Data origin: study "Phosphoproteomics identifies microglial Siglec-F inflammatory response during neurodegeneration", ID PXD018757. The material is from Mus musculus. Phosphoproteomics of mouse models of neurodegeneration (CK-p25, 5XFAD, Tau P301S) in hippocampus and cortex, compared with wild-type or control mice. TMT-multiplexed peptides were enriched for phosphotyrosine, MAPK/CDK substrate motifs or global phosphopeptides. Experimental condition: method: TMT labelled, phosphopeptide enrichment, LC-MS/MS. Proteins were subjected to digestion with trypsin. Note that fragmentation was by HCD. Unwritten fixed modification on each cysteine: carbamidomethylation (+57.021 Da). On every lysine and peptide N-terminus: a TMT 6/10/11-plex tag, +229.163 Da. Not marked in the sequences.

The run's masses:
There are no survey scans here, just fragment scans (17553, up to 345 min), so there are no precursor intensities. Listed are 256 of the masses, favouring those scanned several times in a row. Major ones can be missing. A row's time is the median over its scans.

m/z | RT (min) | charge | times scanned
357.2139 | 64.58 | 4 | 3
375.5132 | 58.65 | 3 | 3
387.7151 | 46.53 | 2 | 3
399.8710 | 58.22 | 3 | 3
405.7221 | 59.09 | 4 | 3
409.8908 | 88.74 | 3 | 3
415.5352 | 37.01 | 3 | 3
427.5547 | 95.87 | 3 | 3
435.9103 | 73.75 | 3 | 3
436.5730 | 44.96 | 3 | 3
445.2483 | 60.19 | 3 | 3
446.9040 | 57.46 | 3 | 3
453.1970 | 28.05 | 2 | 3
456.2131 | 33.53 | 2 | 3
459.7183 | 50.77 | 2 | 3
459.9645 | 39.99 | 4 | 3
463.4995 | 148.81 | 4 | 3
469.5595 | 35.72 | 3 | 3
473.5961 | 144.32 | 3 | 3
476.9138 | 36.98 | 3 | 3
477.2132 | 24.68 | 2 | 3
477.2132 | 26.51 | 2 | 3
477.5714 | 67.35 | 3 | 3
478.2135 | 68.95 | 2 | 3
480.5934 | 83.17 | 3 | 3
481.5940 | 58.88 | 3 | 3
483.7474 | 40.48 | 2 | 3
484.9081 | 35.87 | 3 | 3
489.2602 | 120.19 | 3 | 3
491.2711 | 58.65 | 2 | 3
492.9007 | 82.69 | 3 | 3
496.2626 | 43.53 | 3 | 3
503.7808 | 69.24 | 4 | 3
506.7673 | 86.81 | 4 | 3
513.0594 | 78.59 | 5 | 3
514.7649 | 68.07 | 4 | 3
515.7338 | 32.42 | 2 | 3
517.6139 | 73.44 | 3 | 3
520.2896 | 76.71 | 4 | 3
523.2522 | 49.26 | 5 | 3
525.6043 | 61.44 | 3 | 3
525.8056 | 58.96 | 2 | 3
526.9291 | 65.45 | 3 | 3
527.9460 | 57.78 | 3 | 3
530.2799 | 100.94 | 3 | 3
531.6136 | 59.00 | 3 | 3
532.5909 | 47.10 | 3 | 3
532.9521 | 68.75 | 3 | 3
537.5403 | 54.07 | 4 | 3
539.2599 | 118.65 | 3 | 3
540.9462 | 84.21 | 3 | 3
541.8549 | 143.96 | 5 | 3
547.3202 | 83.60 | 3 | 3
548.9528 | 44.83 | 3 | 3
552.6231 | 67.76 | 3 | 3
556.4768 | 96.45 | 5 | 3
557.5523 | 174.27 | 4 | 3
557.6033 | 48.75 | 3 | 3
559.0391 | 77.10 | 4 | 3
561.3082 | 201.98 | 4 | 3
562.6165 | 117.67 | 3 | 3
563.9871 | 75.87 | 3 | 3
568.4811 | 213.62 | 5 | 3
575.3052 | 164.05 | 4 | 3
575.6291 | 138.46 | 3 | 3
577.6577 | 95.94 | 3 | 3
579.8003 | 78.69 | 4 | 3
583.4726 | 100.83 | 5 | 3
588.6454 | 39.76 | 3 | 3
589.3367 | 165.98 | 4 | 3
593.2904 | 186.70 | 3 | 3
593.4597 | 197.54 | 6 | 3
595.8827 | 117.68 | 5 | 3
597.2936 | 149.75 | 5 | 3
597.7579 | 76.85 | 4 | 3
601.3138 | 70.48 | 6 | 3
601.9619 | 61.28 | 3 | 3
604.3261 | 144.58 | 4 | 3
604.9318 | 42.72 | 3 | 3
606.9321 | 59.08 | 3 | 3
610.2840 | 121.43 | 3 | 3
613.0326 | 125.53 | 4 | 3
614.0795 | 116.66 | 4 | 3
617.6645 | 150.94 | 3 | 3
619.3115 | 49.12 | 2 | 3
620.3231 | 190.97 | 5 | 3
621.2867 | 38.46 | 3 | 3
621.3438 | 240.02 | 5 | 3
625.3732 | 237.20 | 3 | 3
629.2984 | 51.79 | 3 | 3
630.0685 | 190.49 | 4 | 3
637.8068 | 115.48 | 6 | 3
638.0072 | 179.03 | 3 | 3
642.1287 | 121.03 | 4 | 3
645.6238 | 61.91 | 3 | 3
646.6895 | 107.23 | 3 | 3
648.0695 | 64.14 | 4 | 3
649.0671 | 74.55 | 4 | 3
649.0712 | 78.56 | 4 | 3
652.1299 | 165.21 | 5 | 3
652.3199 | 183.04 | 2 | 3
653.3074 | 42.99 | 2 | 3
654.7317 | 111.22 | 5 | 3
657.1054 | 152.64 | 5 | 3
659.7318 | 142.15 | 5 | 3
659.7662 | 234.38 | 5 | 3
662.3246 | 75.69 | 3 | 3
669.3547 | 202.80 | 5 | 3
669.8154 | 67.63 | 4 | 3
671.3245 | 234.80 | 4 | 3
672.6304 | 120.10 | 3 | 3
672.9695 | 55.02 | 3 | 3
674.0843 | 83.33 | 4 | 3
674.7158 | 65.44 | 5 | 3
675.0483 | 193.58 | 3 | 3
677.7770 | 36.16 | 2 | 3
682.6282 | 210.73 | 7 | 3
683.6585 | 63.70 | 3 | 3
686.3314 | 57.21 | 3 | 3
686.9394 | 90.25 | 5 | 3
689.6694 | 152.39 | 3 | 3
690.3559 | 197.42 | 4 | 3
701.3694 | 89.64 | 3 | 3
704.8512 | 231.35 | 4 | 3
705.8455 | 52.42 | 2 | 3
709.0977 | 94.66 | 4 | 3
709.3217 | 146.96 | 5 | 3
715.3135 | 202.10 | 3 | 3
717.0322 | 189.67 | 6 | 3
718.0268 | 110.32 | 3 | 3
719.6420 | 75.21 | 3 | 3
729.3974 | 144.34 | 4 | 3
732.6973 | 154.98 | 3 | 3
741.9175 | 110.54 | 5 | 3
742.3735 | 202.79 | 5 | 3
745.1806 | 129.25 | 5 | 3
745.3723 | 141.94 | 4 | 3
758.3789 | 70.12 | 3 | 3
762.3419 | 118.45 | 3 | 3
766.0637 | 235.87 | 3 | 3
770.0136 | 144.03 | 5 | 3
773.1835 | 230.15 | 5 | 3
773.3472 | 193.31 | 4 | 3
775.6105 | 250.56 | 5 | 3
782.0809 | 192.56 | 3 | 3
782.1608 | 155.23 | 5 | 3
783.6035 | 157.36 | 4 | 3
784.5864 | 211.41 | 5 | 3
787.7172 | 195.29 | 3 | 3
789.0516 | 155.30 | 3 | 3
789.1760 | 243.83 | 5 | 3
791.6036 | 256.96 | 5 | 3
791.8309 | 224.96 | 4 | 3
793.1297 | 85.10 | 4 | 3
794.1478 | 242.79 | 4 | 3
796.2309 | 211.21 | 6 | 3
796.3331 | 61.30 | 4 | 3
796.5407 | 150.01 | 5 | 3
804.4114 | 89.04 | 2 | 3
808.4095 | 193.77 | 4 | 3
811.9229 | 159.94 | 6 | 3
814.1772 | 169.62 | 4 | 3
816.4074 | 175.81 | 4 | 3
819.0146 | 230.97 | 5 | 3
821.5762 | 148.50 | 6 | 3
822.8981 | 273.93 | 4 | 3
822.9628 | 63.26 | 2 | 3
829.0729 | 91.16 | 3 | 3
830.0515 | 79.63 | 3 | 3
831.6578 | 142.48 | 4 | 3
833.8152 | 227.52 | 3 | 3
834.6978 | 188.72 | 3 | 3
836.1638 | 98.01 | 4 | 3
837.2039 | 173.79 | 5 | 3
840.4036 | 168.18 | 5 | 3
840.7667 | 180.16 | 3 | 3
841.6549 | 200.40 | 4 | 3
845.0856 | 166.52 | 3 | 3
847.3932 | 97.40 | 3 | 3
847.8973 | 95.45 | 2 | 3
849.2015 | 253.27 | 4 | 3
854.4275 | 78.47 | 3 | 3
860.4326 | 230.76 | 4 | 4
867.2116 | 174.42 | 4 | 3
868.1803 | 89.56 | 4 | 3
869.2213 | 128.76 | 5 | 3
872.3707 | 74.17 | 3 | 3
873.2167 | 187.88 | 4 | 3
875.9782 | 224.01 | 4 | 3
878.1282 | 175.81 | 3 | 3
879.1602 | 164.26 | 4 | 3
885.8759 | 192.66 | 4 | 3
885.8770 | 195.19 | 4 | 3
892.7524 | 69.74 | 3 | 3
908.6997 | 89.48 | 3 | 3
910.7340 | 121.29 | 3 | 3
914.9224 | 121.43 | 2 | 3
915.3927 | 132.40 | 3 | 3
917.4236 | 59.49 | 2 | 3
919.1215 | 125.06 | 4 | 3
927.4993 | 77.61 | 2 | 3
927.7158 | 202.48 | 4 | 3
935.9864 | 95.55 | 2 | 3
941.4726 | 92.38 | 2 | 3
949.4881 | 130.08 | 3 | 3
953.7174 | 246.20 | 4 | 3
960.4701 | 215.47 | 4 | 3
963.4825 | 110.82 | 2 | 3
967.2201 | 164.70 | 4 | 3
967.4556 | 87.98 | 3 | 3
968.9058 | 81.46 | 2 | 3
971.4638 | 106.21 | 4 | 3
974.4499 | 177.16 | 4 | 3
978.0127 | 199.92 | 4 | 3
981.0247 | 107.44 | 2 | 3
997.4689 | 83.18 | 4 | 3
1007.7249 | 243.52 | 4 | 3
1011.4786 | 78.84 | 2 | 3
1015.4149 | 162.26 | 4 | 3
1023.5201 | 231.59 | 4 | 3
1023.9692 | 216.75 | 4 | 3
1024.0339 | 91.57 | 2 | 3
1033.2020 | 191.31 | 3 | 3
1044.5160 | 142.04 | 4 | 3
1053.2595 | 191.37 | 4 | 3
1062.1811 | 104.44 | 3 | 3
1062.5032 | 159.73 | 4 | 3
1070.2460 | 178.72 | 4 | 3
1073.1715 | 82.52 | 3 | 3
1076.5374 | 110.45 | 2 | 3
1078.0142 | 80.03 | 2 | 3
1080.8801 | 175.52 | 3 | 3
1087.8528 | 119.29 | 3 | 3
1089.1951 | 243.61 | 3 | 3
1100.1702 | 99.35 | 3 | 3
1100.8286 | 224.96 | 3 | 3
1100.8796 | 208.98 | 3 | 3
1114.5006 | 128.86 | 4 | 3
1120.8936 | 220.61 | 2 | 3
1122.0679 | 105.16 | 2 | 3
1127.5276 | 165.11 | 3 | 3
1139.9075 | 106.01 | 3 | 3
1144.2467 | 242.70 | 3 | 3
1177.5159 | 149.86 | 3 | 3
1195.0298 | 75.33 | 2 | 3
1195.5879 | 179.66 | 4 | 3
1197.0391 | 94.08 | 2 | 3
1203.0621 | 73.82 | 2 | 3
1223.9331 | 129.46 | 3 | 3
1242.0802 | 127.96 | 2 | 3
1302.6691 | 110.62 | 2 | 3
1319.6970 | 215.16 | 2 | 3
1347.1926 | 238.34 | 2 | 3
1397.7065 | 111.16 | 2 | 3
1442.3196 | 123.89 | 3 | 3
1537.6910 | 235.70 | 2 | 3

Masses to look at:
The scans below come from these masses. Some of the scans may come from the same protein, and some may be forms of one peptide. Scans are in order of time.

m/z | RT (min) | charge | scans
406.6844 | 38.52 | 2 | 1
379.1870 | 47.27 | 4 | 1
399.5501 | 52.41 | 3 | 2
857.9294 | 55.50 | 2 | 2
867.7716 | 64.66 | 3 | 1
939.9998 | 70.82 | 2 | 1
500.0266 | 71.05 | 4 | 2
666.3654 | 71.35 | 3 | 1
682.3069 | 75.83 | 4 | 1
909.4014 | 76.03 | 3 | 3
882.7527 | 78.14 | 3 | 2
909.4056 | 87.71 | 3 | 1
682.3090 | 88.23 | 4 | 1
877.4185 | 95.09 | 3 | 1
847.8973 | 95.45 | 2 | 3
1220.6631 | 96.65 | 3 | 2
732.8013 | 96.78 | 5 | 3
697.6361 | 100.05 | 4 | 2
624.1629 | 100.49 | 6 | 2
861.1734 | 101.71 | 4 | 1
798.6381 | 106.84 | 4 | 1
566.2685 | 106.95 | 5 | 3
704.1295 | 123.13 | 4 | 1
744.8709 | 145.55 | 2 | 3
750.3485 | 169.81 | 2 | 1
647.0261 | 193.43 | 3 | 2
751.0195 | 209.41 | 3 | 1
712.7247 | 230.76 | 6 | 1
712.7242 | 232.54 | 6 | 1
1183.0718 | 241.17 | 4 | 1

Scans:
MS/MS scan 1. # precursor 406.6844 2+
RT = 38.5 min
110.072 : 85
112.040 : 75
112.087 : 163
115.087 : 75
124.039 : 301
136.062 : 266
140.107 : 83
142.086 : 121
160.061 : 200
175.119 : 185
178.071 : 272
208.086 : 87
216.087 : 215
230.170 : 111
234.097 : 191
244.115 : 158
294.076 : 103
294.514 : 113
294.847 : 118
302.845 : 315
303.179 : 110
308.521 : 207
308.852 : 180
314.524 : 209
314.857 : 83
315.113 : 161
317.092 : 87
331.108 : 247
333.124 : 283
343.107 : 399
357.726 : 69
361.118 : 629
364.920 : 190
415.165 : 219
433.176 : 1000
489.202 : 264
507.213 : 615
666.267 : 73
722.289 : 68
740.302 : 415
Best candidate: unassigned

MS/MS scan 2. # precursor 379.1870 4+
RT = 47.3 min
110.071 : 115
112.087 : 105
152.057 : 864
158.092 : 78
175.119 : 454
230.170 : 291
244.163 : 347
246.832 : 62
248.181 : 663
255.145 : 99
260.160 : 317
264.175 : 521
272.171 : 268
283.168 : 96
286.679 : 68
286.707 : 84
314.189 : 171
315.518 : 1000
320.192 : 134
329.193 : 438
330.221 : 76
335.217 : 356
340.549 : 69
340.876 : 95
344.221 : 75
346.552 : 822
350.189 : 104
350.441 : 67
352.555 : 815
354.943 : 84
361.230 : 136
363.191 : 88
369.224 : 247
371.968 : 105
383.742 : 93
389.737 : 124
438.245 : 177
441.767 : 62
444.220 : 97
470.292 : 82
Best candidate: WRPHS[Phospho]PDGPR, highly likely or PPGPDLS[Phospho]PDGPR, less likely
The fragments do not clearly separate these candidates.
Protein: GRB10-interacting GYF protein 2 (Gigyf2, Q6Y7W8)
Annotated peaks (best match): {"y1": 175.119, "y3": 329.193, "tag ion": 230.170, "y2": 272.171, "b5-H3PO4++": 438.245, "Imm-H": 110.071, "Imm-R-NH3": 112.087, "y2-NH3": 255.145, "y4": 444.220, "y1-NH3": 158.092, "b2++": 286.679}

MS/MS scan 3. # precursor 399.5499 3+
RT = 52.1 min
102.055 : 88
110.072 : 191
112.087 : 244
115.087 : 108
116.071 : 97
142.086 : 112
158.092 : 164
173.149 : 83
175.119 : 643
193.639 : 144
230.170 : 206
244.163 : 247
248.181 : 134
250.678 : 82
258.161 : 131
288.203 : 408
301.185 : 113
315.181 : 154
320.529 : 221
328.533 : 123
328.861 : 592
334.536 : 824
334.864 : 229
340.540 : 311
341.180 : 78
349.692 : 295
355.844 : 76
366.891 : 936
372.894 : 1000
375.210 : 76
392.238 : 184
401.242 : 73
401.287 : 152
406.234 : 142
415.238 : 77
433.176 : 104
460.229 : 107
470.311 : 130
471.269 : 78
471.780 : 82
Best candidate: RENS[Phospho]LLR, almost certain
Protein: Connector enhancer of kinase suppressor of ras 2 (Cnksr2, Q80YA9)
Annotated peaks: {"prec-H3PO4+++": 366.891, "y1": 175.119, "y2": 288.203, "b4-H3PO4++": 349.692, "Imm-R-NH3": 112.087, "tag ion": 230.170, "y1-NH3": 158.092, "b3++": 315.181, "y3": 401.287, "b1++": 193.639, "b5-H3PO4++": 406.234, "b2++": 258.161, "y4-H3PO4": 470.311, "Imm-E": 102.055}

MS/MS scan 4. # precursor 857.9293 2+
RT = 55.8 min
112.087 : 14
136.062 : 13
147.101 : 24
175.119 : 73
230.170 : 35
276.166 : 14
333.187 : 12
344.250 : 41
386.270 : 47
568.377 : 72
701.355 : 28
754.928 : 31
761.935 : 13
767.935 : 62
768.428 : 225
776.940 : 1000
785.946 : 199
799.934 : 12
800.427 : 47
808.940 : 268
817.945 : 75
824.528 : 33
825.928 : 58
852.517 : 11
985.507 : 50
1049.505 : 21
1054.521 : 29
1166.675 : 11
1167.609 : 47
Best candidate: RLS[Phospho]GGAVPSASM[Oxidation]TR, highly likely
Protein: Protein NDRG4 (Ndrg4, Q8BTG7)
Annotated peaks: {"prec-H3PO4++": 808.940, "y1": 175.119, "b3-H3PO4": 568.377, "prec-CH4SO++": 825.928, "y11-CH4SO": 985.507, "y8-CH4SO": 800.427, "b1": 386.270, "tag ion": 230.170, "y7-CH4SO": 701.355, "y11": 1049.505, "Imm-R-NH3": 112.087, "y2": 276.166, "b7-H3PO4": 852.517}

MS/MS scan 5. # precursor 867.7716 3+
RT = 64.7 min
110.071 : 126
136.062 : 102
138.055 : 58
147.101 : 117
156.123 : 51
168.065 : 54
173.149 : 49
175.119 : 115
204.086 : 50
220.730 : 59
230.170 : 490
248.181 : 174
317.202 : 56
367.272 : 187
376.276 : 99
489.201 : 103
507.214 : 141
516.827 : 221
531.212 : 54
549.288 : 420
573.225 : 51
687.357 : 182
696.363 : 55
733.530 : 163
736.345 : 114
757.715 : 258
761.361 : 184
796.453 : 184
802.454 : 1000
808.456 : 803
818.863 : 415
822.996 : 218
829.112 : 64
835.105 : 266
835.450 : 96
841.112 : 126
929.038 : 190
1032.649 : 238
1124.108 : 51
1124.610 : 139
Best candidate: SYS[Phospho]PDGKES[Phospho]PSDKK, highly likely
Protein: Matrin-3 (Matr3, Q8K310)
Annotated peaks: {"tag ion": 230.170, "b3-H3PO4": 549.288, "y5": 1032.649, "y5++": 516.827, "y9-H3PO4++": 822.996, "y11-H3PO4++": 929.038, "y2++": 367.272, "b5-H3PO4": 761.361, "y2": 733.530, "b9-H3PO4++": 736.345, "y1": 376.276, "b1": 317.202}

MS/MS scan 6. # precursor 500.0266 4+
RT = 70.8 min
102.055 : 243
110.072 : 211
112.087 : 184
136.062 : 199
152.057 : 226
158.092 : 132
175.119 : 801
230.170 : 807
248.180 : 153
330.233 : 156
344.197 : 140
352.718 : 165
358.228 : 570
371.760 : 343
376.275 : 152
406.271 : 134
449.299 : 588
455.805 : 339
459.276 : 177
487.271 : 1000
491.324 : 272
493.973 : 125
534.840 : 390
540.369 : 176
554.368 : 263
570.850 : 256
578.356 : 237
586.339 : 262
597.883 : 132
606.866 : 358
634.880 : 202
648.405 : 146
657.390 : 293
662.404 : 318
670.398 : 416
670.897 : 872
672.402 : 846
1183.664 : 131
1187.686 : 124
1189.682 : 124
Best candidate: QEVTGSSAVS[Phospho]PIRK, almost certain
Protein: Connector enhancer of kinase suppressor of ras 2 (Cnksr2, Q80YA9)
Annotated peaks: {"b2": 487.271, "tag ion": 230.170, "b1": 358.228, "y8-H3PO4++": 534.840, "y10-H3PO4++": 606.866, "y4++": 371.760, "y6-H3PO4++": 455.805, "y11-H3PO4++": 657.390, "y7-H3PO4++": 491.324, "b3": 586.339, "Imm-E": 102.055, "y9-H3PO4++": 578.356, "Imm-R-NH3": 112.087, "a2": 459.276, "a1": 330.233, "y1": 376.275, "y5-H3PO4++": 406.271}

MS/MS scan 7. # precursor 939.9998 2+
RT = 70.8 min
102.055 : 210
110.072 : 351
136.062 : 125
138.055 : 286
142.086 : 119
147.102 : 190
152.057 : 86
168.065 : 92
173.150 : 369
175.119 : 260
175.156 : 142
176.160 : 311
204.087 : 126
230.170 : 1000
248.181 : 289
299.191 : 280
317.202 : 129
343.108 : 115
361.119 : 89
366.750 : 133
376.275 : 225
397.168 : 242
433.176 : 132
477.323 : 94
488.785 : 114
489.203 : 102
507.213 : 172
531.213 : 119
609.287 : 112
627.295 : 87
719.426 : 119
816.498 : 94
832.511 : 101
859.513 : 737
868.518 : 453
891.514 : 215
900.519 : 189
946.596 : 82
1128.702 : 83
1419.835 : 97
Best candidate: S[Phospho]PGHM[Oxidation]VILNQTK, highly likely
Protein: SAFB-like transcription modulator (Sltm, Q8CH25)
Annotated peaks: {"tag ion": 230.170, "Imm-H": 110.072, "b1": 397.168, "y1": 376.275, "y4": 719.426, "y5": 832.511, "y2": 477.323}

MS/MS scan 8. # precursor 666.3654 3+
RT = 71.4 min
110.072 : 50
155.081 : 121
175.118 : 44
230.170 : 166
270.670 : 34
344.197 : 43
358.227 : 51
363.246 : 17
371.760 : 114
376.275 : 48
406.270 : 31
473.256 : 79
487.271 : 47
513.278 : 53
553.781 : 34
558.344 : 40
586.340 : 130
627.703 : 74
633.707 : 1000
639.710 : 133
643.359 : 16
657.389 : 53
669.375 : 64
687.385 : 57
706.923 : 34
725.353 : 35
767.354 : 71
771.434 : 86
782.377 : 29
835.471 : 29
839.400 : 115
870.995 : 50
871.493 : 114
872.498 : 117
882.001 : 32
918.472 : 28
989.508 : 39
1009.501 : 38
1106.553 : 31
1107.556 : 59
Same neutral mass as scan 6, at another charge. Recurring here: scan 6's b1, b2, b3, y1 and y4++.
Best candidate: QEVTGSSAVS[Phospho]PIRK, almost certain
Protein: Connector enhancer of kinase suppressor of ras 2 (Cnksr2, Q80YA9)
Annotated peaks: {"prec-H3PO4+++": 633.707, "tag ion": 230.170, "b3": 586.340, "y4++": 371.760, "b4-H2O": 669.375, "b4": 687.385, "y11-H3PO4++": 657.389, "b1": 358.227, "y1": 376.275, "b2": 487.271, "a3": 558.344, "b8": 989.508, "y12-H3PO4++": 706.923, "y5-H3PO4++": 406.270, "b7": 918.472, "y4-NH3++": 363.246}

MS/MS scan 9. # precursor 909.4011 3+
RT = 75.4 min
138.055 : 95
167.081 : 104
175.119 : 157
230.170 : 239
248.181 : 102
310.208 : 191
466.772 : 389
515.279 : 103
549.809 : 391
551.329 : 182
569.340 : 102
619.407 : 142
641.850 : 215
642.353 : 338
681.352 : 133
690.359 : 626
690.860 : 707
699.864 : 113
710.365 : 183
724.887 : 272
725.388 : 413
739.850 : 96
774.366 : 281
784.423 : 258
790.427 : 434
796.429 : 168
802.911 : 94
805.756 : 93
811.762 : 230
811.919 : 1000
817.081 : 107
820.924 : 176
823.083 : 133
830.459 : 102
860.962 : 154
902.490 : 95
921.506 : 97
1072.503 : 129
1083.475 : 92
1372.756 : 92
Best candidate: no reliable match

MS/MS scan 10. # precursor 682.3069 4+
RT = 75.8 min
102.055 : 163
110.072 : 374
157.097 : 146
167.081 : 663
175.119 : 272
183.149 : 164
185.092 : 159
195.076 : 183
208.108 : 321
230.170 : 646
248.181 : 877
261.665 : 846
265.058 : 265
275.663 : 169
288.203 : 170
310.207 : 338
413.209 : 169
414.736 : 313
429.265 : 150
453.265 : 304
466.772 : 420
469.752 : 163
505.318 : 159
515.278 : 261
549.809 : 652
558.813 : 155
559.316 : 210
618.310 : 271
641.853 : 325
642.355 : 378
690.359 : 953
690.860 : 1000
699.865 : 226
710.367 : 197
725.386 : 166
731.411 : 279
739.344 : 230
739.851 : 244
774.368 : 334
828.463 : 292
Best candidate: M[Oxidation]GPSSS[Phospho]PIPS[Phospho]PSPS[Phospho]PTDSKR, about even or M[Oxidation]GPSSS[Phospho]PIPS[Phospho]PS[Phospho]PSPTDSKR, less likely or M[Oxidation]GPSS[Phospho]SPIPS[Phospho]PSPS[Phospho]PTDSKR, less likely
The peaks do not settle the modification site.
Protein: Protein kinase C gamma type (Prkcg, P63318), if the peptide is right
Annotated peaks (best match): {"y8-H3PO4++": 549.809, "tag ion": 230.170, "y6++": 466.772, "y10-H3PO4++ 13C": 642.355, "y3++": 310.207, "b6-H3PO4": 774.368, "y10-H3PO4++": 641.853, "y1": 175.119, "b4": 618.310}

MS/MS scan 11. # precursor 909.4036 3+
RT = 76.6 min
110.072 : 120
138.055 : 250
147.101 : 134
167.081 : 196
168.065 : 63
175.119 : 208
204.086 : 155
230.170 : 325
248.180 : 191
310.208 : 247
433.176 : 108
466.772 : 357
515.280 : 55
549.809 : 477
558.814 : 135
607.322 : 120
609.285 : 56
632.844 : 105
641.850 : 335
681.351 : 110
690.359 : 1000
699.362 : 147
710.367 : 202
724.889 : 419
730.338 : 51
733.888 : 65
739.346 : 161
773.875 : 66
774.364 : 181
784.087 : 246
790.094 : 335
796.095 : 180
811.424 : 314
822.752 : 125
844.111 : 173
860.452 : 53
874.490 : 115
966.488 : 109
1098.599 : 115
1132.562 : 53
Best candidate: M[Oxidation]GPSSS[Phospho]PIPS[Phospho]PSPS[Phospho]PTDSKR, less likely or M[Oxidation]GPSSS[Phospho]PIPS[Phospho]PS[Phospho]PSPTDSKR, less likely or M[Oxidation]GPS[Phospho]SSPIPS[Phospho]PSPS[Phospho]PTDSKR, less likely or M[Oxidation]GPSS[Phospho]SPIPS[Phospho]PSPS[Phospho]PTDSKR, less likely
The peaks do not settle the modification site.
Protein: Protein kinase C gamma type (Prkcg, P63318), if the peptide is right
Annotated peaks (best match): {"y8-H3PO4++": 549.809, "y6++": 466.772, "y10-H3PO4++": 641.850, "tag ion": 230.170, "y3++": 310.208, "y1": 175.119, "b6-H3PO4": 774.364, "y8-H3PO4": 1098.599, "y12-H3PO4++": 773.875}

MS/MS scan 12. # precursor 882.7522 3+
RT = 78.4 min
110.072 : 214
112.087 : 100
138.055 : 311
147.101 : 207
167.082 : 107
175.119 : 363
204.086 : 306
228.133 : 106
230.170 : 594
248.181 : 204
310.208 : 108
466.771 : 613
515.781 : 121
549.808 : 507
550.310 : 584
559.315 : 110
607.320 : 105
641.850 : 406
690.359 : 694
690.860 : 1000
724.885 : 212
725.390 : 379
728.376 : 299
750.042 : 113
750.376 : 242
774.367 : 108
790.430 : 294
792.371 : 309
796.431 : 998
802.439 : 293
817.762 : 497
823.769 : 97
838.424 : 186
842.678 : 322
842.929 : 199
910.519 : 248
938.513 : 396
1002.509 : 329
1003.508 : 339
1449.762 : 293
Best candidate: M[Oxidation]GPSSSPIPS[Phospho]PSPS[Phospho]PTDSKR, more likely than not or M[Oxidation]GPSSSPIPS[Phospho]PS[Phospho]PSPTDSKR, less likely or M[Oxidation]GPSSSPIPSPS[Phospho]PS[Phospho]PTDSKR, less likely
The peaks do not settle the modification site.
Protein: Protein kinase C gamma type (Prkcg, P63318), if the peptide is right
Annotated peaks (best match): {"y6++": 466.771, "tag ion": 230.170, "y8-H3PO4++ 13C": 550.310, "y8-H3PO4++": 549.808, "y10-H3PO4++": 641.850, "b8-CH4SO": 938.513, "y1": 175.119, "b8 13C": 1003.508, "b8": 1002.509, "b6": 792.371, "b6-CH4SO": 728.376, "b6-H2O": 774.367, "y3++": 310.208, "Imm-R-NH3": 112.087}

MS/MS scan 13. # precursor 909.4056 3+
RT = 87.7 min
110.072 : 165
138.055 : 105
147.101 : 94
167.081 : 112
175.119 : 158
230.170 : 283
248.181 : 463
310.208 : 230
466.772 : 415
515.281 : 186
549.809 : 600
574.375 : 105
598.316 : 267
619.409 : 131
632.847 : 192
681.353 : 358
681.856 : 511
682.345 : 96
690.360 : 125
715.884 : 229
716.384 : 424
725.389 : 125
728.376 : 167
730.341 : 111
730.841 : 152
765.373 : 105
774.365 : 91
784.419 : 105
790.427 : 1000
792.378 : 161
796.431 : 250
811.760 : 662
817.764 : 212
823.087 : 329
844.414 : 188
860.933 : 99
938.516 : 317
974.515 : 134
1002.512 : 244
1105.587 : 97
Best candidate: M[Oxidation]GPSSSPIPS[Phospho]PS[Phospho]PS[Phospho]PTDSKR, more likely than not
Protein: Protein kinase C gamma type (Prkcg, P63318), if the peptide is right
Annotated peaks: {"y8-H3PO4++": 549.809, "y6++": 466.772, "b8-CH4SO": 938.516, "tag ion": 230.170, "b8": 1002.512, "y3++": 310.208, "b6-CH4SO": 728.376, "b6": 792.378, "y1": 175.119, "a8": 974.515, "y3": 619.409, "b6-H2O": 774.365}

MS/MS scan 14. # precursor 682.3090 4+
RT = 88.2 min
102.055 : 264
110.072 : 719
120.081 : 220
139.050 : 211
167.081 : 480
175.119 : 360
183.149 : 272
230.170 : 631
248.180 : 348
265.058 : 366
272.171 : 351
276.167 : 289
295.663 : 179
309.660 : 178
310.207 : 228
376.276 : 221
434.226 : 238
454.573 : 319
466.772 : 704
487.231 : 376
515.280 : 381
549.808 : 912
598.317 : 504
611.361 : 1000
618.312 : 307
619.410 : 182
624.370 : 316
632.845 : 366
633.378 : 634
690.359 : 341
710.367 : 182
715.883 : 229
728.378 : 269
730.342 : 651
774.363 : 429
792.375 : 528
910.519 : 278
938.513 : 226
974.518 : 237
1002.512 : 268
Best candidate: M[Oxidation]GPSSSPIPS[Phospho]PS[Phospho]PS[Phospho]PTDSKR, more likely than not
Protein: Protein kinase C gamma type (Prkcg, P63318), if the peptide is right
Annotated peaks: {"y8-H3PO4++": 549.808, "y6++": 466.772, "tag ion": 230.170, "b6": 792.375, "b6-H2O": 774.363, "y1": 175.119, "b4": 618.312, "b6-CH4SO": 728.378, "b8": 1002.512, "b2": 434.226, "a8": 974.518, "y3++": 310.207, "b8-CH4SO": 938.513, "y3": 619.410}

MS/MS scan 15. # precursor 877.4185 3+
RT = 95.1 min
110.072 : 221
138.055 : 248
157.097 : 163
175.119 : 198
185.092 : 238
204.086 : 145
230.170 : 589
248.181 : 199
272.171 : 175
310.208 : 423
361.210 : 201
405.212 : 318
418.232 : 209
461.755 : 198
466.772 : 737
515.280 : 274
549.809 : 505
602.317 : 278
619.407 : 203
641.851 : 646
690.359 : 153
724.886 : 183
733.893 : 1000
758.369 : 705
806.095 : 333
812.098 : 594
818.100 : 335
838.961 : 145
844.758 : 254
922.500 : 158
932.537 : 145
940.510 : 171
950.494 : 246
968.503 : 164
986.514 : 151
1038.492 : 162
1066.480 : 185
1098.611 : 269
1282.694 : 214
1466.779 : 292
Best candidate: MGPSSS[Phospho]PIPSPSPS[Phospho]PTDSKR, highly likely or MGPSS[Phospho]SPIPSPSPS[Phospho]PTDSKR, less likely
The peaks do not settle the modification site.
Protein: Protein kinase C gamma type (Prkcg, P63318)
Annotated peaks (best match): {"y12-H3PO4++": 733.893, "y6++": 466.772, "b6-H3PO4": 758.369, "y10-H3PO4++": 641.851, "tag ion": 230.170, "y8-H3PO4++": 549.809, "y3++": 310.208, "y12-H3PO4": 1466.779, "b4": 602.317, "b3": 515.280, "y8-H3PO4": 1098.611, "prec-H3PO4+++": 844.758, "internal PS": 185.092, "y10-H3PO4": 1282.694, "b2": 418.232, "y3": 619.407, "b1": 361.210, "y1": 175.119, "b8": 1066.480, "b8-H3PO4": 968.503, "internal PS-CO": 157.097, "a8": 1038.492, "y14-H3PO4++": 838.961, "y6": 932.537}

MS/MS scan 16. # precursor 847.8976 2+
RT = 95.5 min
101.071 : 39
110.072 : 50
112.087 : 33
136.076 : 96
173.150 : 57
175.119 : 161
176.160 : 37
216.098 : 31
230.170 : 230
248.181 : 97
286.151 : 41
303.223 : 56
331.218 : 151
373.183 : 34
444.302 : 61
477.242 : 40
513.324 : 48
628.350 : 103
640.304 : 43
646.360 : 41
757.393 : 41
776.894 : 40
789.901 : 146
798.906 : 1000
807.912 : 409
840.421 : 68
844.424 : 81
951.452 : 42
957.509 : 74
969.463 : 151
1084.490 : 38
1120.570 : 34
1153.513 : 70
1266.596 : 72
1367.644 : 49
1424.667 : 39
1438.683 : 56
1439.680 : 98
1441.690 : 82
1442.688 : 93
Best candidate: TLS[Phospho]DESIYSSQR, almost certain
Protein: Signal-induced proliferation-associated 1-like protein 1 (Sipa1l1, Q8C0T5)
Annotated peaks: {"prec-H3PO4++": 798.906, "tag ion": 230.170, "y1": 175.119, "b1": 331.218, "y8": 969.463, "b4-H3PO4": 628.350, "Imm-Y": 136.076, "b6-H3PO4": 844.424, "b7-H3PO4": 957.509, "y11-H3PO4": 1266.596, "y10-H3PO4": 1153.513, "y7": 840.421, "b2": 444.302, "a1": 303.223, "b3-H3PO4": 513.324, "y5": 640.304, "y8-H2O": 951.452, "y2-NH3": 286.151, "b5-H3PO4": 757.393, "y4": 477.242, "Imm-Q": 101.071, "y9": 1084.490, "b8-H3PO4": 1120.570, "y3-NH3": 373.183, "Imm-R-NH3": 112.087, "internal SQ": 216.098}

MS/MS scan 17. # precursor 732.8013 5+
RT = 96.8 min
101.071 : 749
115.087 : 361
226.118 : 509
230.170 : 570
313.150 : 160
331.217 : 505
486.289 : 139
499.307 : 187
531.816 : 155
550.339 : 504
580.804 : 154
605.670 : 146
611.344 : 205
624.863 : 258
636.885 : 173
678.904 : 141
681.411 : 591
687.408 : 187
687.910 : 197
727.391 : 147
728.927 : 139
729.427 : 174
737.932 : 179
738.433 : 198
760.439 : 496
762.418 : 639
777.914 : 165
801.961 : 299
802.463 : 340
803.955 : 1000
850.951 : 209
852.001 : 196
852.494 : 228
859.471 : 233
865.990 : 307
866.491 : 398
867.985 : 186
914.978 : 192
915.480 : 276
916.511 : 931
Best candidate: TPALS[Phospho]PQRPLTTQQPQSGTLKEPDSSK, almost certain
Protein: Synapsin-2 (Syn2, Q64332)
Annotated peaks: {"y11++": 803.955, "y13++": 916.511, "Imm-Q": 101.071, "y5": 762.418, "y8++": 681.411, "tag ion": 230.170, "internal PQ": 226.118, "b1": 331.217, "y3": 550.339, "y10++": 760.439, "b14-H3PO4++ 13C": 866.491, "b13-H3PO4++ 13C": 802.463, "b14-H3PO4++": 865.990, "b13-H3PO4++": 801.961, "b14++ 13C": 915.480, "y7++": 624.863, "y12-NH3++": 859.471, "b13++": 850.951, "y13+++": 611.344, "b12-H3PO4++ 13C": 738.433, "b11-H3PO4++ 13C": 687.910, "b14++": 914.978, "b11-H3PO4++": 687.408, "b3": 499.307, "y12++": 867.985, "b12-H3PO4++": 737.932, "b10-H3PO4++": 636.885, "b12-H2O++": 777.914, "internal PQS": 313.150, "b8-H3PO4++": 531.816, "b8++": 580.804, "b11-H2O++": 727.391}

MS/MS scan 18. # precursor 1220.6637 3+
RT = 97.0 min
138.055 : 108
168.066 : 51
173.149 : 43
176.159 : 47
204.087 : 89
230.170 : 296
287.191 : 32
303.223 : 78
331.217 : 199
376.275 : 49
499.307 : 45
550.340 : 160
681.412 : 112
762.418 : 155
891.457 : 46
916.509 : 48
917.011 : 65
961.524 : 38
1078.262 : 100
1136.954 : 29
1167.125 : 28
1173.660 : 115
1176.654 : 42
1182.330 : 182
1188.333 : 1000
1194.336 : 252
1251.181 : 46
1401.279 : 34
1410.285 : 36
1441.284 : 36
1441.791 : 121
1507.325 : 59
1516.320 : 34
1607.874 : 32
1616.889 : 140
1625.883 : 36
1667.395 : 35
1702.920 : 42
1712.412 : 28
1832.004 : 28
The same neutral mass as scan 17, in a different charge state and at about the same time. The peaks in common include scan 17's b1, b3, y3, y5 and y13++.
Best candidate: TPALS[Phospho]PQRPLTTQQPQSGTLKEPDSSK, highly likely
Protein: Synapsin-2 (Syn2, Q64332)
Annotated peaks: {"tag ion": 230.170, "b1": 331.217, "y3": 550.340, "y5": 762.418, "y22++ 13C": 1441.791, "a1": 303.223, "y13++ 13C": 917.011, "y1": 376.275, "y13++": 916.509, "y6": 891.457, "b3": 499.307, "y22++": 1441.284, "y13": 1832.004}

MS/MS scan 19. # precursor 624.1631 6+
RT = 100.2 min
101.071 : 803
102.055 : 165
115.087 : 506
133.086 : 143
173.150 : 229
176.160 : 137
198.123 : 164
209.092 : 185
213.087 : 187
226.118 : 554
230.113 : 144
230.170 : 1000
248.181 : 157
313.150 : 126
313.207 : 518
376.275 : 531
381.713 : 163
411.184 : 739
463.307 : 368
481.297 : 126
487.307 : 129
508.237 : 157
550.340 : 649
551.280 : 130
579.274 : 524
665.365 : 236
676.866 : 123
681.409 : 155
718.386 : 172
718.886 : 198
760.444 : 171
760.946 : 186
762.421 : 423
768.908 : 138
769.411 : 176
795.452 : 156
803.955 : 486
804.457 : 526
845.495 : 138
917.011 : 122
Compared with scan 17, the neutral mass is about 79.96 Da heavier. Shared peaks include scan 17's y3, y5, y8++, y10++ and y11++. Moved by the same mass: that scan's b1 to 411.184, b3 to 579.274.
Best candidate: T[Phospho]PALS[Phospho]PQRPLTTQQPQSGTLKEPDSSK, highly likely
Protein: Synapsin-2 (Syn2, Q64332)
Annotated peaks: {"tag ion": 230.170, "Imm-Q": 101.071, "b1": 411.184, "y3": 550.340, "internal PQ": 226.118, "y1": 376.275, "y11++ 13C": 804.457, "b3": 579.274, "y11++": 803.955, "y5": 762.421, "y2": 463.307, "y4": 665.365, "internal PD": 213.087, "y10++ 13C": 760.946, "y10++": 760.444, "Imm-E": 102.055, "internal PQ-CO": 198.123, "y5++": 381.713, "b2": 508.237, "y8++": 681.409, "internal TQ": 230.113, "a3": 551.280, "internal KE": 487.307, "internal PQS": 313.150, "b3-H3PO4": 481.297, "b10-H3PO4++": 676.866}

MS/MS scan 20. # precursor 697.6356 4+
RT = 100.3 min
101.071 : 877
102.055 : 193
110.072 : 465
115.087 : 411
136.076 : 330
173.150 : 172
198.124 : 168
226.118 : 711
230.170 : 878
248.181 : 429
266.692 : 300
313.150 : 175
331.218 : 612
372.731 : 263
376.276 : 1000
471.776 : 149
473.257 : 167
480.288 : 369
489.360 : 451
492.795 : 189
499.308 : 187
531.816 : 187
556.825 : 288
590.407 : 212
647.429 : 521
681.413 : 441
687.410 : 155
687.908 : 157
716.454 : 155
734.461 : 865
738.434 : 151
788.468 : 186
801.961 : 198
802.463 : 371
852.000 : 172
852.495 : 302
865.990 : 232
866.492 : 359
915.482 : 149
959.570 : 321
Against scan 18, the neutral mass is about 872.46 Da lighter. Recurring here: scan 18's b1, b3 and y1. Moved by the same mass, divided by the ion's charge: scan 18's y13++ to 480.288 (y7++ here).
Best candidate: TPALS[Phospho]PQRPLTTQQPQSGTLK, almost certain
Protein: Synapsin-2 (Syn2, Q64332)
Annotated peaks: {"y1": 376.276, "tag ion": 230.170, "Imm-Q": 101.071, "y5": 734.461, "internal PQ": 226.118, "b1": 331.218, "y4": 647.429, "y2": 489.360, "b5-H3PO4": 681.413, "b13-H3PO4++ 13C": 802.463, "y7++": 480.288, "b14-H3PO4++ 13C": 866.492, "y7": 959.570, "b14-H3PO4++": 865.990, "y3": 590.407, "b13-H3PO4++": 801.961, "b3": 499.308, "b8-H3PO4++": 531.816, "internal PQS": 313.150, "internal PQ-CO": 198.124, "b11-H3PO4++ 13C": 687.908, "y5-H2O": 716.454, "b11-H3PO4++": 687.410, "y7-NH3++": 471.776}

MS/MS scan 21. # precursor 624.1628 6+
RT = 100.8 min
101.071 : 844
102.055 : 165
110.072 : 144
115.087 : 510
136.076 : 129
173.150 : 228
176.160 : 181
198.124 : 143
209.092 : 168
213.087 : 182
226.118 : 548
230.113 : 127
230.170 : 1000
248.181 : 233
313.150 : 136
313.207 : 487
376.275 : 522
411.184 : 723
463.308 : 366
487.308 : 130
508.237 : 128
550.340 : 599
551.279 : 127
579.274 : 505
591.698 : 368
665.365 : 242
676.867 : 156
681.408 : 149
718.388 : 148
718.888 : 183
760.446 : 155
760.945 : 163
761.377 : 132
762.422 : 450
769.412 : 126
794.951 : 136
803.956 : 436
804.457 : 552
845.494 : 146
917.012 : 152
The same precursor as scan 19. Recurring here: scan 19's y1, y2, y3, y4, y5, y8++, y10++ and y11++.
Best candidate: T[Phospho]PALS[Phospho]PQRPLTTQQPQSGTLKEPDSSK, almost certain
Protein: Synapsin-2 (Syn2, Q64332)
Annotated peaks: {"tag ion": 230.170, "Imm-Q": 101.071, "b1": 411.184, "y3": 550.340, "y11++ 13C": 804.457, "internal PQ": 226.118, "y1": 376.275, "b3": 579.274, "y5": 762.422, "y11++": 803.956, "y2": 463.308, "y4": 665.365, "internal PD": 213.087, "Imm-E": 102.055, "y10++ 13C": 760.945, "b10-H3PO4++": 676.867, "y10++": 760.446, "y8++": 681.408, "internal PQ-CO": 198.124, "y11-H2O++": 794.951, "internal PQS": 313.150, "b5-H3PO4": 761.377, "internal KE": 487.308, "b2": 508.237, "internal TQ": 230.113, "a3": 551.279}

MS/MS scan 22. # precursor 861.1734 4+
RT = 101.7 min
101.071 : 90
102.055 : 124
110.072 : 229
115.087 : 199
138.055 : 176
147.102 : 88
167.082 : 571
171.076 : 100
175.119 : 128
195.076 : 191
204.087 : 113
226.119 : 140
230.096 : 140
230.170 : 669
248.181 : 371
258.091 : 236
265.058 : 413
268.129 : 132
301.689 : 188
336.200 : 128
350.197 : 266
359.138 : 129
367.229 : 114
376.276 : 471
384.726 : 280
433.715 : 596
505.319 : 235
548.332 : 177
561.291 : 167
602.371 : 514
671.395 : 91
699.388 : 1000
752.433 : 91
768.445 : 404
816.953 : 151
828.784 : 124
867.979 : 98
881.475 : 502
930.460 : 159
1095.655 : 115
Best candidate: HIKEEPLS[Phospho]EEEPCTSTAVPS[Phospho]PEK, highly likely
Protein: Nucleolar protein 58 (Nop58, Q6DFW4)
Annotated peaks: {"tag ion": 230.170, "y5++": 433.715, "y3": 602.371, "b11-H3PO4++": 881.475, "y1": 376.276, "internal PS[Phospho]": 265.058, "y5-H3PO4": 768.445, "y5-H3PO4++": 384.726, "internal PC": 258.091, "y2": 505.319, "Imm-H": 110.072, "y3++": 301.689, "b5++": 548.332, "b11++": 930.460, "b10-H3PO4++": 816.953, "internal PC-CO": 230.096, "internal PCT": 359.138, "y4-H3PO4++": 336.200, "Imm-E": 102.055, "b5": 1095.655, "b1": 367.229, "b9-H3PO4++": 752.433, "y4-H3PO4": 671.395}

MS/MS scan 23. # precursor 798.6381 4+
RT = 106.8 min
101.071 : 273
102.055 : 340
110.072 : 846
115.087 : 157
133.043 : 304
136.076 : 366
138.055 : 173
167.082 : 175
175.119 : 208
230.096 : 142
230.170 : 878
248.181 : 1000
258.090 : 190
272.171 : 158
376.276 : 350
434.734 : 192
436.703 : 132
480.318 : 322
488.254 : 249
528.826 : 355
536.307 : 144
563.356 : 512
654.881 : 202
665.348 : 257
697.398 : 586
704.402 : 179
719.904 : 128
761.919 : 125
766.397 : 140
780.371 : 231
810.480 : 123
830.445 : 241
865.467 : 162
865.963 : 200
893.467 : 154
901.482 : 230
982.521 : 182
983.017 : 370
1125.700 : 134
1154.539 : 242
Best candidate: EEPLS[Phospho]EEEPCTSTAVPS[Phospho]PEKK, more likely than not
Protein: Nucleolar protein 58 (Nop58, Q6DFW4), if the peptide is right
Annotated peaks: {"tag ion": 230.170, "y8++": 697.398, "y6-H3PO4++": 563.356, "y1": 376.276, "Imm-E": 102.055, "y4++": 480.318, "Imm-C(cam)": 133.043, "b2": 488.254, "b8-H3PO4": 1154.539, "y6-H3PO4": 1125.700}

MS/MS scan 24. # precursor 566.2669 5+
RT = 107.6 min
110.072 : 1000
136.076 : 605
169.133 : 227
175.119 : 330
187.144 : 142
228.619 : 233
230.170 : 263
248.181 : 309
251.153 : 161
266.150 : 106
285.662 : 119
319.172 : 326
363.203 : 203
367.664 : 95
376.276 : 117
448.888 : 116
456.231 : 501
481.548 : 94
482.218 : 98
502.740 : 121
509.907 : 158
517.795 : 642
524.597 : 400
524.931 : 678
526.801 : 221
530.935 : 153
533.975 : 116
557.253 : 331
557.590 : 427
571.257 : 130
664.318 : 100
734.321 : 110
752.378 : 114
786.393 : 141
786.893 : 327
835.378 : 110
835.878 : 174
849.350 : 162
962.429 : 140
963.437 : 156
Best candidate: RDS[Phospho]FDDRGPSLNPVLDYDHGSR, highly likely
Protein: Matrin-3 (Matr3, Q8K310)
Annotated peaks: {"Imm-H": 110.072, "Imm-Y": 136.076, "y4": 456.231, "b12+++ 13C": 557.590, "b12+++": 557.253, "y1": 175.119, "y3": 319.172, "tag ion": 230.170, "y4++": 228.619, "b12++ 13C": 835.878, "y7": 849.350, "b2++": 251.153, "y8 13C": 963.437, "b12-H3PO4++": 786.393, "y8": 962.429, "y5": 571.257, "b3-H3PO4++": 285.662, "y6": 734.321, "b12++": 835.378, "y6++": 367.664, "b10+++": 481.548}

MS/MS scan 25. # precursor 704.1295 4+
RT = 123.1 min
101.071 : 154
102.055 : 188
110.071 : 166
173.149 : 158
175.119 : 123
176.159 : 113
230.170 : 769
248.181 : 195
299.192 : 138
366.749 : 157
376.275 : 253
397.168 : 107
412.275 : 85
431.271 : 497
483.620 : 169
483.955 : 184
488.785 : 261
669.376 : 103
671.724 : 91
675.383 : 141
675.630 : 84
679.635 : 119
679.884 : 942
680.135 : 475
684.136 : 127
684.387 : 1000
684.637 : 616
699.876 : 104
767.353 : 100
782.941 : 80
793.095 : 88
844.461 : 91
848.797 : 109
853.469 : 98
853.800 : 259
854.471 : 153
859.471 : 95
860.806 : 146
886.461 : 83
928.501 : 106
Best candidate: S[Phospho]IQEIQELDKDDESLRK, almost certain
Protein: Rho GDP-dissociation inhibitor 1 (Arhgdia, Q99PT1)
Annotated peaks: {"tag ion": 230.170, "y5++": 431.271, "y6++": 488.785, "y1": 376.275, "Imm-E": 102.055, "y8+++ 13C": 483.955, "y8+++": 483.620, "y4++": 366.749, "Imm-Q": 101.071, "prec-H3PO4++++": 679.635, "b1": 397.168, "prec-NH3++++": 699.876, "b4-H3PO4": 669.376, "b4": 767.353, "b2-H3PO4": 412.275}

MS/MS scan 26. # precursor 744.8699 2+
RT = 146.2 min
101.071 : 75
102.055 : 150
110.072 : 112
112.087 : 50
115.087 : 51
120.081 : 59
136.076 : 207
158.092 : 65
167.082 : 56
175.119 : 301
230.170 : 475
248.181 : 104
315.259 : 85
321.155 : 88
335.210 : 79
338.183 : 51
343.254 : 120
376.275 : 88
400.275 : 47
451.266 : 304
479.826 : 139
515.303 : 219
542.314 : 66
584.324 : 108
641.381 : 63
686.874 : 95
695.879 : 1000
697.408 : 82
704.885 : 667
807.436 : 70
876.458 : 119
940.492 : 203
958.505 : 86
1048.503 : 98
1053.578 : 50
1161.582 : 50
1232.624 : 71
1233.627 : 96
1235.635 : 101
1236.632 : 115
Best candidate: LGDS[Phospho]LQDLYR, almost certain
Protein: Connector enhancer of kinase suppressor of ras 2 (Cnksr2, Q80YA9)
Annotated peaks: {"prec-H3PO4++": 695.879, "tag ion": 230.170, "y3": 451.266, "y1": 175.119, "b3": 515.303, "Imm-Y": 136.076, "b7-H3PO4": 940.492, "b1": 343.254, "y7-H3PO4": 876.458, "b4-H3PO4": 584.324, "y9-H3PO4": 1048.503, "y2-NH3": 321.155, "a1": 315.259, "b5-H3PO4": 697.408, "Imm-Q": 101.071, "y6": 807.436, "y1-NH3": 158.092, "y2": 338.183, "b8-H3PO4": 1053.578, "Imm-R-NH3": 112.087, "b2": 400.275}

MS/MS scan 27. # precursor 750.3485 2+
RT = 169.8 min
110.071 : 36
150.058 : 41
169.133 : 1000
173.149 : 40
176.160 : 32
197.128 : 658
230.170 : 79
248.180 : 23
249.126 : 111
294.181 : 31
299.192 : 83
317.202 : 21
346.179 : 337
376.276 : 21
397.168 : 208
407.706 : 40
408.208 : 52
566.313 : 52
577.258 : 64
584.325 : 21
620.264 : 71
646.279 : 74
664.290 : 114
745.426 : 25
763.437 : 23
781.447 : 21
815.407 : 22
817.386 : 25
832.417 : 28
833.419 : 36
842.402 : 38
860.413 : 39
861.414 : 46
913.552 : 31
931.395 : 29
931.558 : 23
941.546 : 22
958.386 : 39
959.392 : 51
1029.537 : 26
Best candidate: S[Phospho]PT[Phospho]SPVPVPVM, about even or S[Phospho]PTS[Phospho]PVPVPVM, about even
The peaks do not settle the modification site.
Protein: Protein kinase C gamma type (Prkcg, P63318)
Annotated peaks (best match): {"y3": 346.179, "b1": 397.168, "b4-H3PO4": 664.290, "y2": 249.126, "tag ion": 230.170, "b3-H3PO4": 577.258, "y1": 150.058, "b6-H3PO4": 860.413, "b6": 958.386, "internal PVP": 294.181}

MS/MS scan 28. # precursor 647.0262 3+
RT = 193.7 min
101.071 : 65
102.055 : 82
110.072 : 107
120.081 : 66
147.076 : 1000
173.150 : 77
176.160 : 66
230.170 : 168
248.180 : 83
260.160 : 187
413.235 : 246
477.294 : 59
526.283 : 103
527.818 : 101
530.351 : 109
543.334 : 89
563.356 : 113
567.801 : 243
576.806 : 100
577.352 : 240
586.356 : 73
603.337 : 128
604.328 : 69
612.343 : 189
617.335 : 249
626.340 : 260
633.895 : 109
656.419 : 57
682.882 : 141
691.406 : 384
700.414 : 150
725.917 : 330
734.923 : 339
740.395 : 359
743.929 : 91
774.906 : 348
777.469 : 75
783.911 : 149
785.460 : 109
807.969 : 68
Best candidate: S[Phospho]AKPETVIDSLLQ, almost certain
Protein: Kinesin-like protein KIF3A (Kif3a, P28741)
Annotated peaks: {"y1": 147.076, "b9-H3PO4++": 691.406, "b9++": 740.395, "b10-H2O++": 774.906, "b10-H3PO4++": 734.923, "b7++": 626.340, "b7-H2O++": 617.335, "b3++": 413.235, "b6-H2O++": 567.801, "b7-H3PO4++": 577.352, "y2": 260.160, "tag ion": 230.170, "b10++": 783.911, "b8++": 682.882, "b8-H3PO4++": 633.895, "b5++": 526.283, "b6-H3PO4++": 527.818, "b6++": 576.806, "Imm-E": 102.055, "Imm-Q": 101.071, "b5-H3PO4++": 477.294}

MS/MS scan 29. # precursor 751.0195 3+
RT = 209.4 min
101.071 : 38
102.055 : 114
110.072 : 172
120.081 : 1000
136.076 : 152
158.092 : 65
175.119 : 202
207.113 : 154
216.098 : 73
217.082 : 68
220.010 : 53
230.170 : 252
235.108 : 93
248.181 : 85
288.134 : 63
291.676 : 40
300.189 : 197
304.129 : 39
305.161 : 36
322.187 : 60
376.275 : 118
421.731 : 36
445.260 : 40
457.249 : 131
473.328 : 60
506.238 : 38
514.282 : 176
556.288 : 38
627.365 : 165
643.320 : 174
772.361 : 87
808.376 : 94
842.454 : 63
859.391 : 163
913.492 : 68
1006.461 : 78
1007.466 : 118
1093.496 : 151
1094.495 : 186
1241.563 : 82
Best candidate: SQS[Phospho]LTNAFSFSESSFFR, highly likely
Protein: Synapsin-2 (Syn2, Q64332)
Annotated peaks: {"Imm-F": 120.081, "tag ion": 230.170, "y1": 175.119, "y9 13C": 1094.495, "b3-H3PO4": 514.282, "y5": 643.320, "b4-H3PO4": 627.365, "y7": 859.391, "internal FS-CO": 207.113, "y9": 1093.496, "Imm-E": 102.055, "b5-H2O": 808.376, "internal FS": 235.108, "y6": 772.361, "y8": 1006.461, "internal TN": 216.098, "internal SE": 217.082, "b7-H3PO4": 913.492, "y1-NH3": 158.092, "b6-H3PO4": 842.454, "y2": 322.187, "b2": 445.260, "y4": 556.288, "Imm-Q": 101.071, "y2-NH3": 305.161}

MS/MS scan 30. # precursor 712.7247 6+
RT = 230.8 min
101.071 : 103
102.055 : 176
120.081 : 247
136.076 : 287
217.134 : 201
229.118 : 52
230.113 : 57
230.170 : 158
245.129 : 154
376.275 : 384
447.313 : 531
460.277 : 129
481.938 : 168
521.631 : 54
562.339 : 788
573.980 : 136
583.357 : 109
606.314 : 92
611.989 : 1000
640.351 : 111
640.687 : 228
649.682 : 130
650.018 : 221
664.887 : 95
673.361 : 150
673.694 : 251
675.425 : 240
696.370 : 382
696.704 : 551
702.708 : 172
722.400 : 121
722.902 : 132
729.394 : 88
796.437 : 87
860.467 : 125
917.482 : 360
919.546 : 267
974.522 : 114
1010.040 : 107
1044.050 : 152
Best candidate: VKVENHYDFQDIASVVALTQTYATAEPFIDAK, highly likely
Protein: Synapsin-2 (Syn2, Q64332)
Annotated peaks: {"b11+++": 611.989, "y3": 562.339, "y2": 447.313, "y1": 376.275, "b11++": 917.482, "Imm-Y": 136.076, "y6": 919.546, "b13+++ 13C": 673.694, "Imm-F": 120.081, "y4": 675.425, "b12+++ 13C": 650.018, "internal PF-CO": 217.134, "Imm-E": 102.055, "b8+++": 481.938, "tag ion": 230.170, "internal PF": 245.129, "b14-H2O++": 1044.050, "b13+++": 673.361, "b8++ 13C": 722.902, "b12+++": 649.682, "y6++": 460.277, "b8++": 722.400, "b6++": 583.357, "Imm-Q": 101.071, "b7++": 664.887, "internal TQ": 230.113, "internal VE": 229.118}

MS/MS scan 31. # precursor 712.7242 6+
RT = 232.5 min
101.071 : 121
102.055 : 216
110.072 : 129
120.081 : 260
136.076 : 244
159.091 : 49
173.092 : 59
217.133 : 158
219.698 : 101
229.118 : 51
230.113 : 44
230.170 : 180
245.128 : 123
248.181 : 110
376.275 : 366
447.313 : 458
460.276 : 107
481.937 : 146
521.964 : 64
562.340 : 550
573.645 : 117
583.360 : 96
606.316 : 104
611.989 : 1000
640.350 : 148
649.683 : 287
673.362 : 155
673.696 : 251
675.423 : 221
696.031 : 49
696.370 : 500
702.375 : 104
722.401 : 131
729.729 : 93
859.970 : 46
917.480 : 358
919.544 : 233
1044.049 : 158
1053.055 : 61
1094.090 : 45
The same precursor as scan 30, but 2 min later. Shared peaks include that scan's b12+++, b13+++, y1, y2, y3, y4, y6 and y6++.
Best candidate: VKVENHYDFQDIASVVALTQTYATAEPFIDAK, highly likely
Protein: Synapsin-2 (Syn2, Q64332)
Annotated peaks: {"b11+++": 611.989, "y3": 562.340, "y2": 447.313, "y1": 376.275, "b11++": 917.480, "b12+++": 649.683, "Imm-F": 120.081, "b13+++ 13C": 673.696, "Imm-Y": 136.076, "y6": 919.544, "y4": 675.423, "Imm-E": 102.055, "tag ion": 230.170, "internal PF-CO": 217.133, "b14-H2O++": 1044.049, "b13+++": 673.362, "b8+++": 481.937, "b8++": 722.401, "Imm-H": 110.072, "internal PF": 245.128, "Imm-Q": 101.071, "b10+++": 573.645, "y6++": 460.276, "b14+++": 702.375, "b6++": 583.360, "b14++": 1053.055, "internal AT": 173.092, "internal VE": 229.118, "b10++": 859.970, "internal TQ": 230.113}

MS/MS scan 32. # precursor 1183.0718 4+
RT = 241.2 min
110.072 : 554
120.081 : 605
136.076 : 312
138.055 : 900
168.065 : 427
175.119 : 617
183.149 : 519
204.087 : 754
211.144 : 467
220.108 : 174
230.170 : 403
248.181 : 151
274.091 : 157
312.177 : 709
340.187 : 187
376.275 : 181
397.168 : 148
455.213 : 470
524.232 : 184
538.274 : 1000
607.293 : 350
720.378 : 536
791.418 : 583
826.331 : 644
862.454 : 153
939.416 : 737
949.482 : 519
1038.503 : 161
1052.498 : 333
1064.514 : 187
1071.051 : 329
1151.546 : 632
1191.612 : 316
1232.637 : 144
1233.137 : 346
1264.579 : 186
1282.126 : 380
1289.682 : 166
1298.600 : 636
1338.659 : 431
Best candidate: S[Phospho]WQDLIETPLTSSGLHYLQTLPLEDSVFSDSAAIS[Phospho]PEHR, highly likely
Protein: Connector enhancer of kinase suppressor of ras 2 (Cnksr2, Q80YA9)
Annotated peaks: {"y4": 538.274, "b5": 939.416, "y2": 312.177, "b4": 826.331, "y12-H3PO4": 1298.600, "y11-H3PO4": 1151.546, "y1": 175.119, "Imm-F": 120.081, "y7-H3PO4": 791.418, "Imm-H": 110.072, "y6-H3PO4": 720.378, "internal PL-CO": 183.149, "y9-H3PO4": 949.482, "internal PLED": 455.213, "internal PL": 211.144, "b21-NH3++": 1338.659, "tag ion": 230.170, "b20-NH3++": 1282.126, "y5-H3PO4": 607.293, "b6": 1052.498, "Imm-Y": 136.076, "internal PLE": 340.187, "y10-H3PO4": 1064.514, "b8-H2O": 1264.579, "y9++": 524.232, "y8-H3PO4": 862.454, "b1": 397.168}

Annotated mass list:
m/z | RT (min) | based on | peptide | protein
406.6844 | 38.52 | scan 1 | not assigned | -
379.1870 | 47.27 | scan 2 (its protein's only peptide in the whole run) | WRPHS[Phospho]PDGPR | Gigyf2 (rests on one peptide)
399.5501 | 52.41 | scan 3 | RENS[Phospho]LLR | Cnksr2
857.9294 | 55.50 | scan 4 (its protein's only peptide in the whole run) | RLS[Phospho]GGAVPSASM[Oxidation]TR | Ndrg4 (rests on one peptide)
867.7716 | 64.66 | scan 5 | SYS[Phospho]PDGKES[Phospho]PSDKK | Matr3
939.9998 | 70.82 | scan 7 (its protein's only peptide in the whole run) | S[Phospho]PGHM[Oxidation]VILNQTK | Sltm (rests on one peptide)
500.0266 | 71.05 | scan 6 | QEVTGSSAVS[Phospho]PIRK | Cnksr2
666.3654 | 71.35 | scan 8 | QEVTGSSAVS[Phospho]PIRK | Cnksr2
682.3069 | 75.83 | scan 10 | M[Oxidation]GPSSS[Phospho]PIPS[Phospho]PSPS[Phospho]PTDSKR (only a guess) | Prkcg, if the peptide is right
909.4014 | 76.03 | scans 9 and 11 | M[Oxidation]GPSSS[Phospho]PIPS[Phospho]PSPS[Phospho]PTDSKR (only a guess) | Prkcg, if the peptide is right
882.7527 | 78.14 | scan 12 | M[Oxidation]GPSSSPIPS[Phospho]PSPS[Phospho]PTDSKR (uncertain) | Prkcg, if the peptide is right
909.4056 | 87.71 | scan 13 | M[Oxidation]GPSSSPIPS[Phospho]PS[Phospho]PS[Phospho]PTDSKR (uncertain) | Prkcg, if the peptide is right
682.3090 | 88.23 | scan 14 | M[Oxidation]GPSSSPIPS[Phospho]PS[Phospho]PS[Phospho]PTDSKR (uncertain) | Prkcg, if the peptide is right
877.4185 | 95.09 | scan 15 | MGPSSS[Phospho]PIPSPSPS[Phospho]PTDSKR (site uncertain) | Prkcg
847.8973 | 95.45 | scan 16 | TLS[Phospho]DESIYSSQR | Sipa1l1
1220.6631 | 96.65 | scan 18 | TPALS[Phospho]PQRPLTTQQPQSGTLKEPDSSK | Syn2
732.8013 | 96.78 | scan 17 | TPALS[Phospho]PQRPLTTQQPQSGTLKEPDSSK | Syn2
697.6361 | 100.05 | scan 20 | TPALS[Phospho]PQRPLTTQQPQSGTLK | Syn2
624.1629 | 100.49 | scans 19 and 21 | T[Phospho]PALS[Phospho]PQRPLTTQQPQSGTLKEPDSSK | Syn2
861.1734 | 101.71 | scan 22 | HIKEEPLS[Phospho]EEEPCTSTAVPS[Phospho]PEK | Nop58
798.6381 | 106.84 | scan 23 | EEPLS[Phospho]EEEPCTSTAVPS[Phospho]PEKK (uncertain) | Nop58, if the peptide is right
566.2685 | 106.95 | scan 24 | RDS[Phospho]FDDRGPSLNPVLDYDHGSR | Matr3
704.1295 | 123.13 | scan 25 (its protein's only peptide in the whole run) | S[Phospho]IQEIQELDKDDESLRK | Arhgdia (rests on one peptide)
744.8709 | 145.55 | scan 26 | LGDS[Phospho]LQDLYR | Cnksr2
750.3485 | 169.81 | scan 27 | S[Phospho]PT[Phospho]SPVPVPVM (site uncertain) | Prkcg
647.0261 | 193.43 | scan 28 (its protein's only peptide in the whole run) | S[Phospho]AKPETVIDSLLQ | Kif3a (rests on one peptide)
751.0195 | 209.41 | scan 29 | SQS[Phospho]LTNAFSFSESSFFR | Syn2
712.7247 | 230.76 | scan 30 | VKVENHYDFQDIASVVALTQTYATAEPFIDAK | Syn2
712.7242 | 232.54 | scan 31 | VKVENHYDFQDIASVVALTQTYATAEPFIDAK | Syn2
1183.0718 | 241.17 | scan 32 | S[Phospho]WQDLIETPLTSSGLHYLQTLPLEDSVFSDSAAIS[Phospho]PEHR | Cnksr2

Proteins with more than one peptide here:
- Scans 3, 6, 8, 26 and 32: 4 peptides of Connector enhancer of kinase suppressor of ras 2 (Cnksr2, Q80YA9). These scans cover residues 464-470, 747-760, 767-805 and 903-912 of its 1032 residues.
- Scans 5 and 24: 2 peptides of Matrin-3 (Matr3, Q8K310). These scans cover residues 186-207 and 596-609 of its 846 residues.
- Scans 15 and 27: 2 peptides of Protein kinase C gamma type (Prkcg, P63318). These scans cover residues 317-336 and 687-697 of its 697 residues. Scans 10, 11, 12, 13 and 14 may belong here too.
- Scans 17, 18, 19, 20, 21, 29, 30 and 31: 4 peptides of Synapsin-2 (Syn2, Q64332). These scans cover residues 281-312, 422-448 and 544-560 of its 586 residues.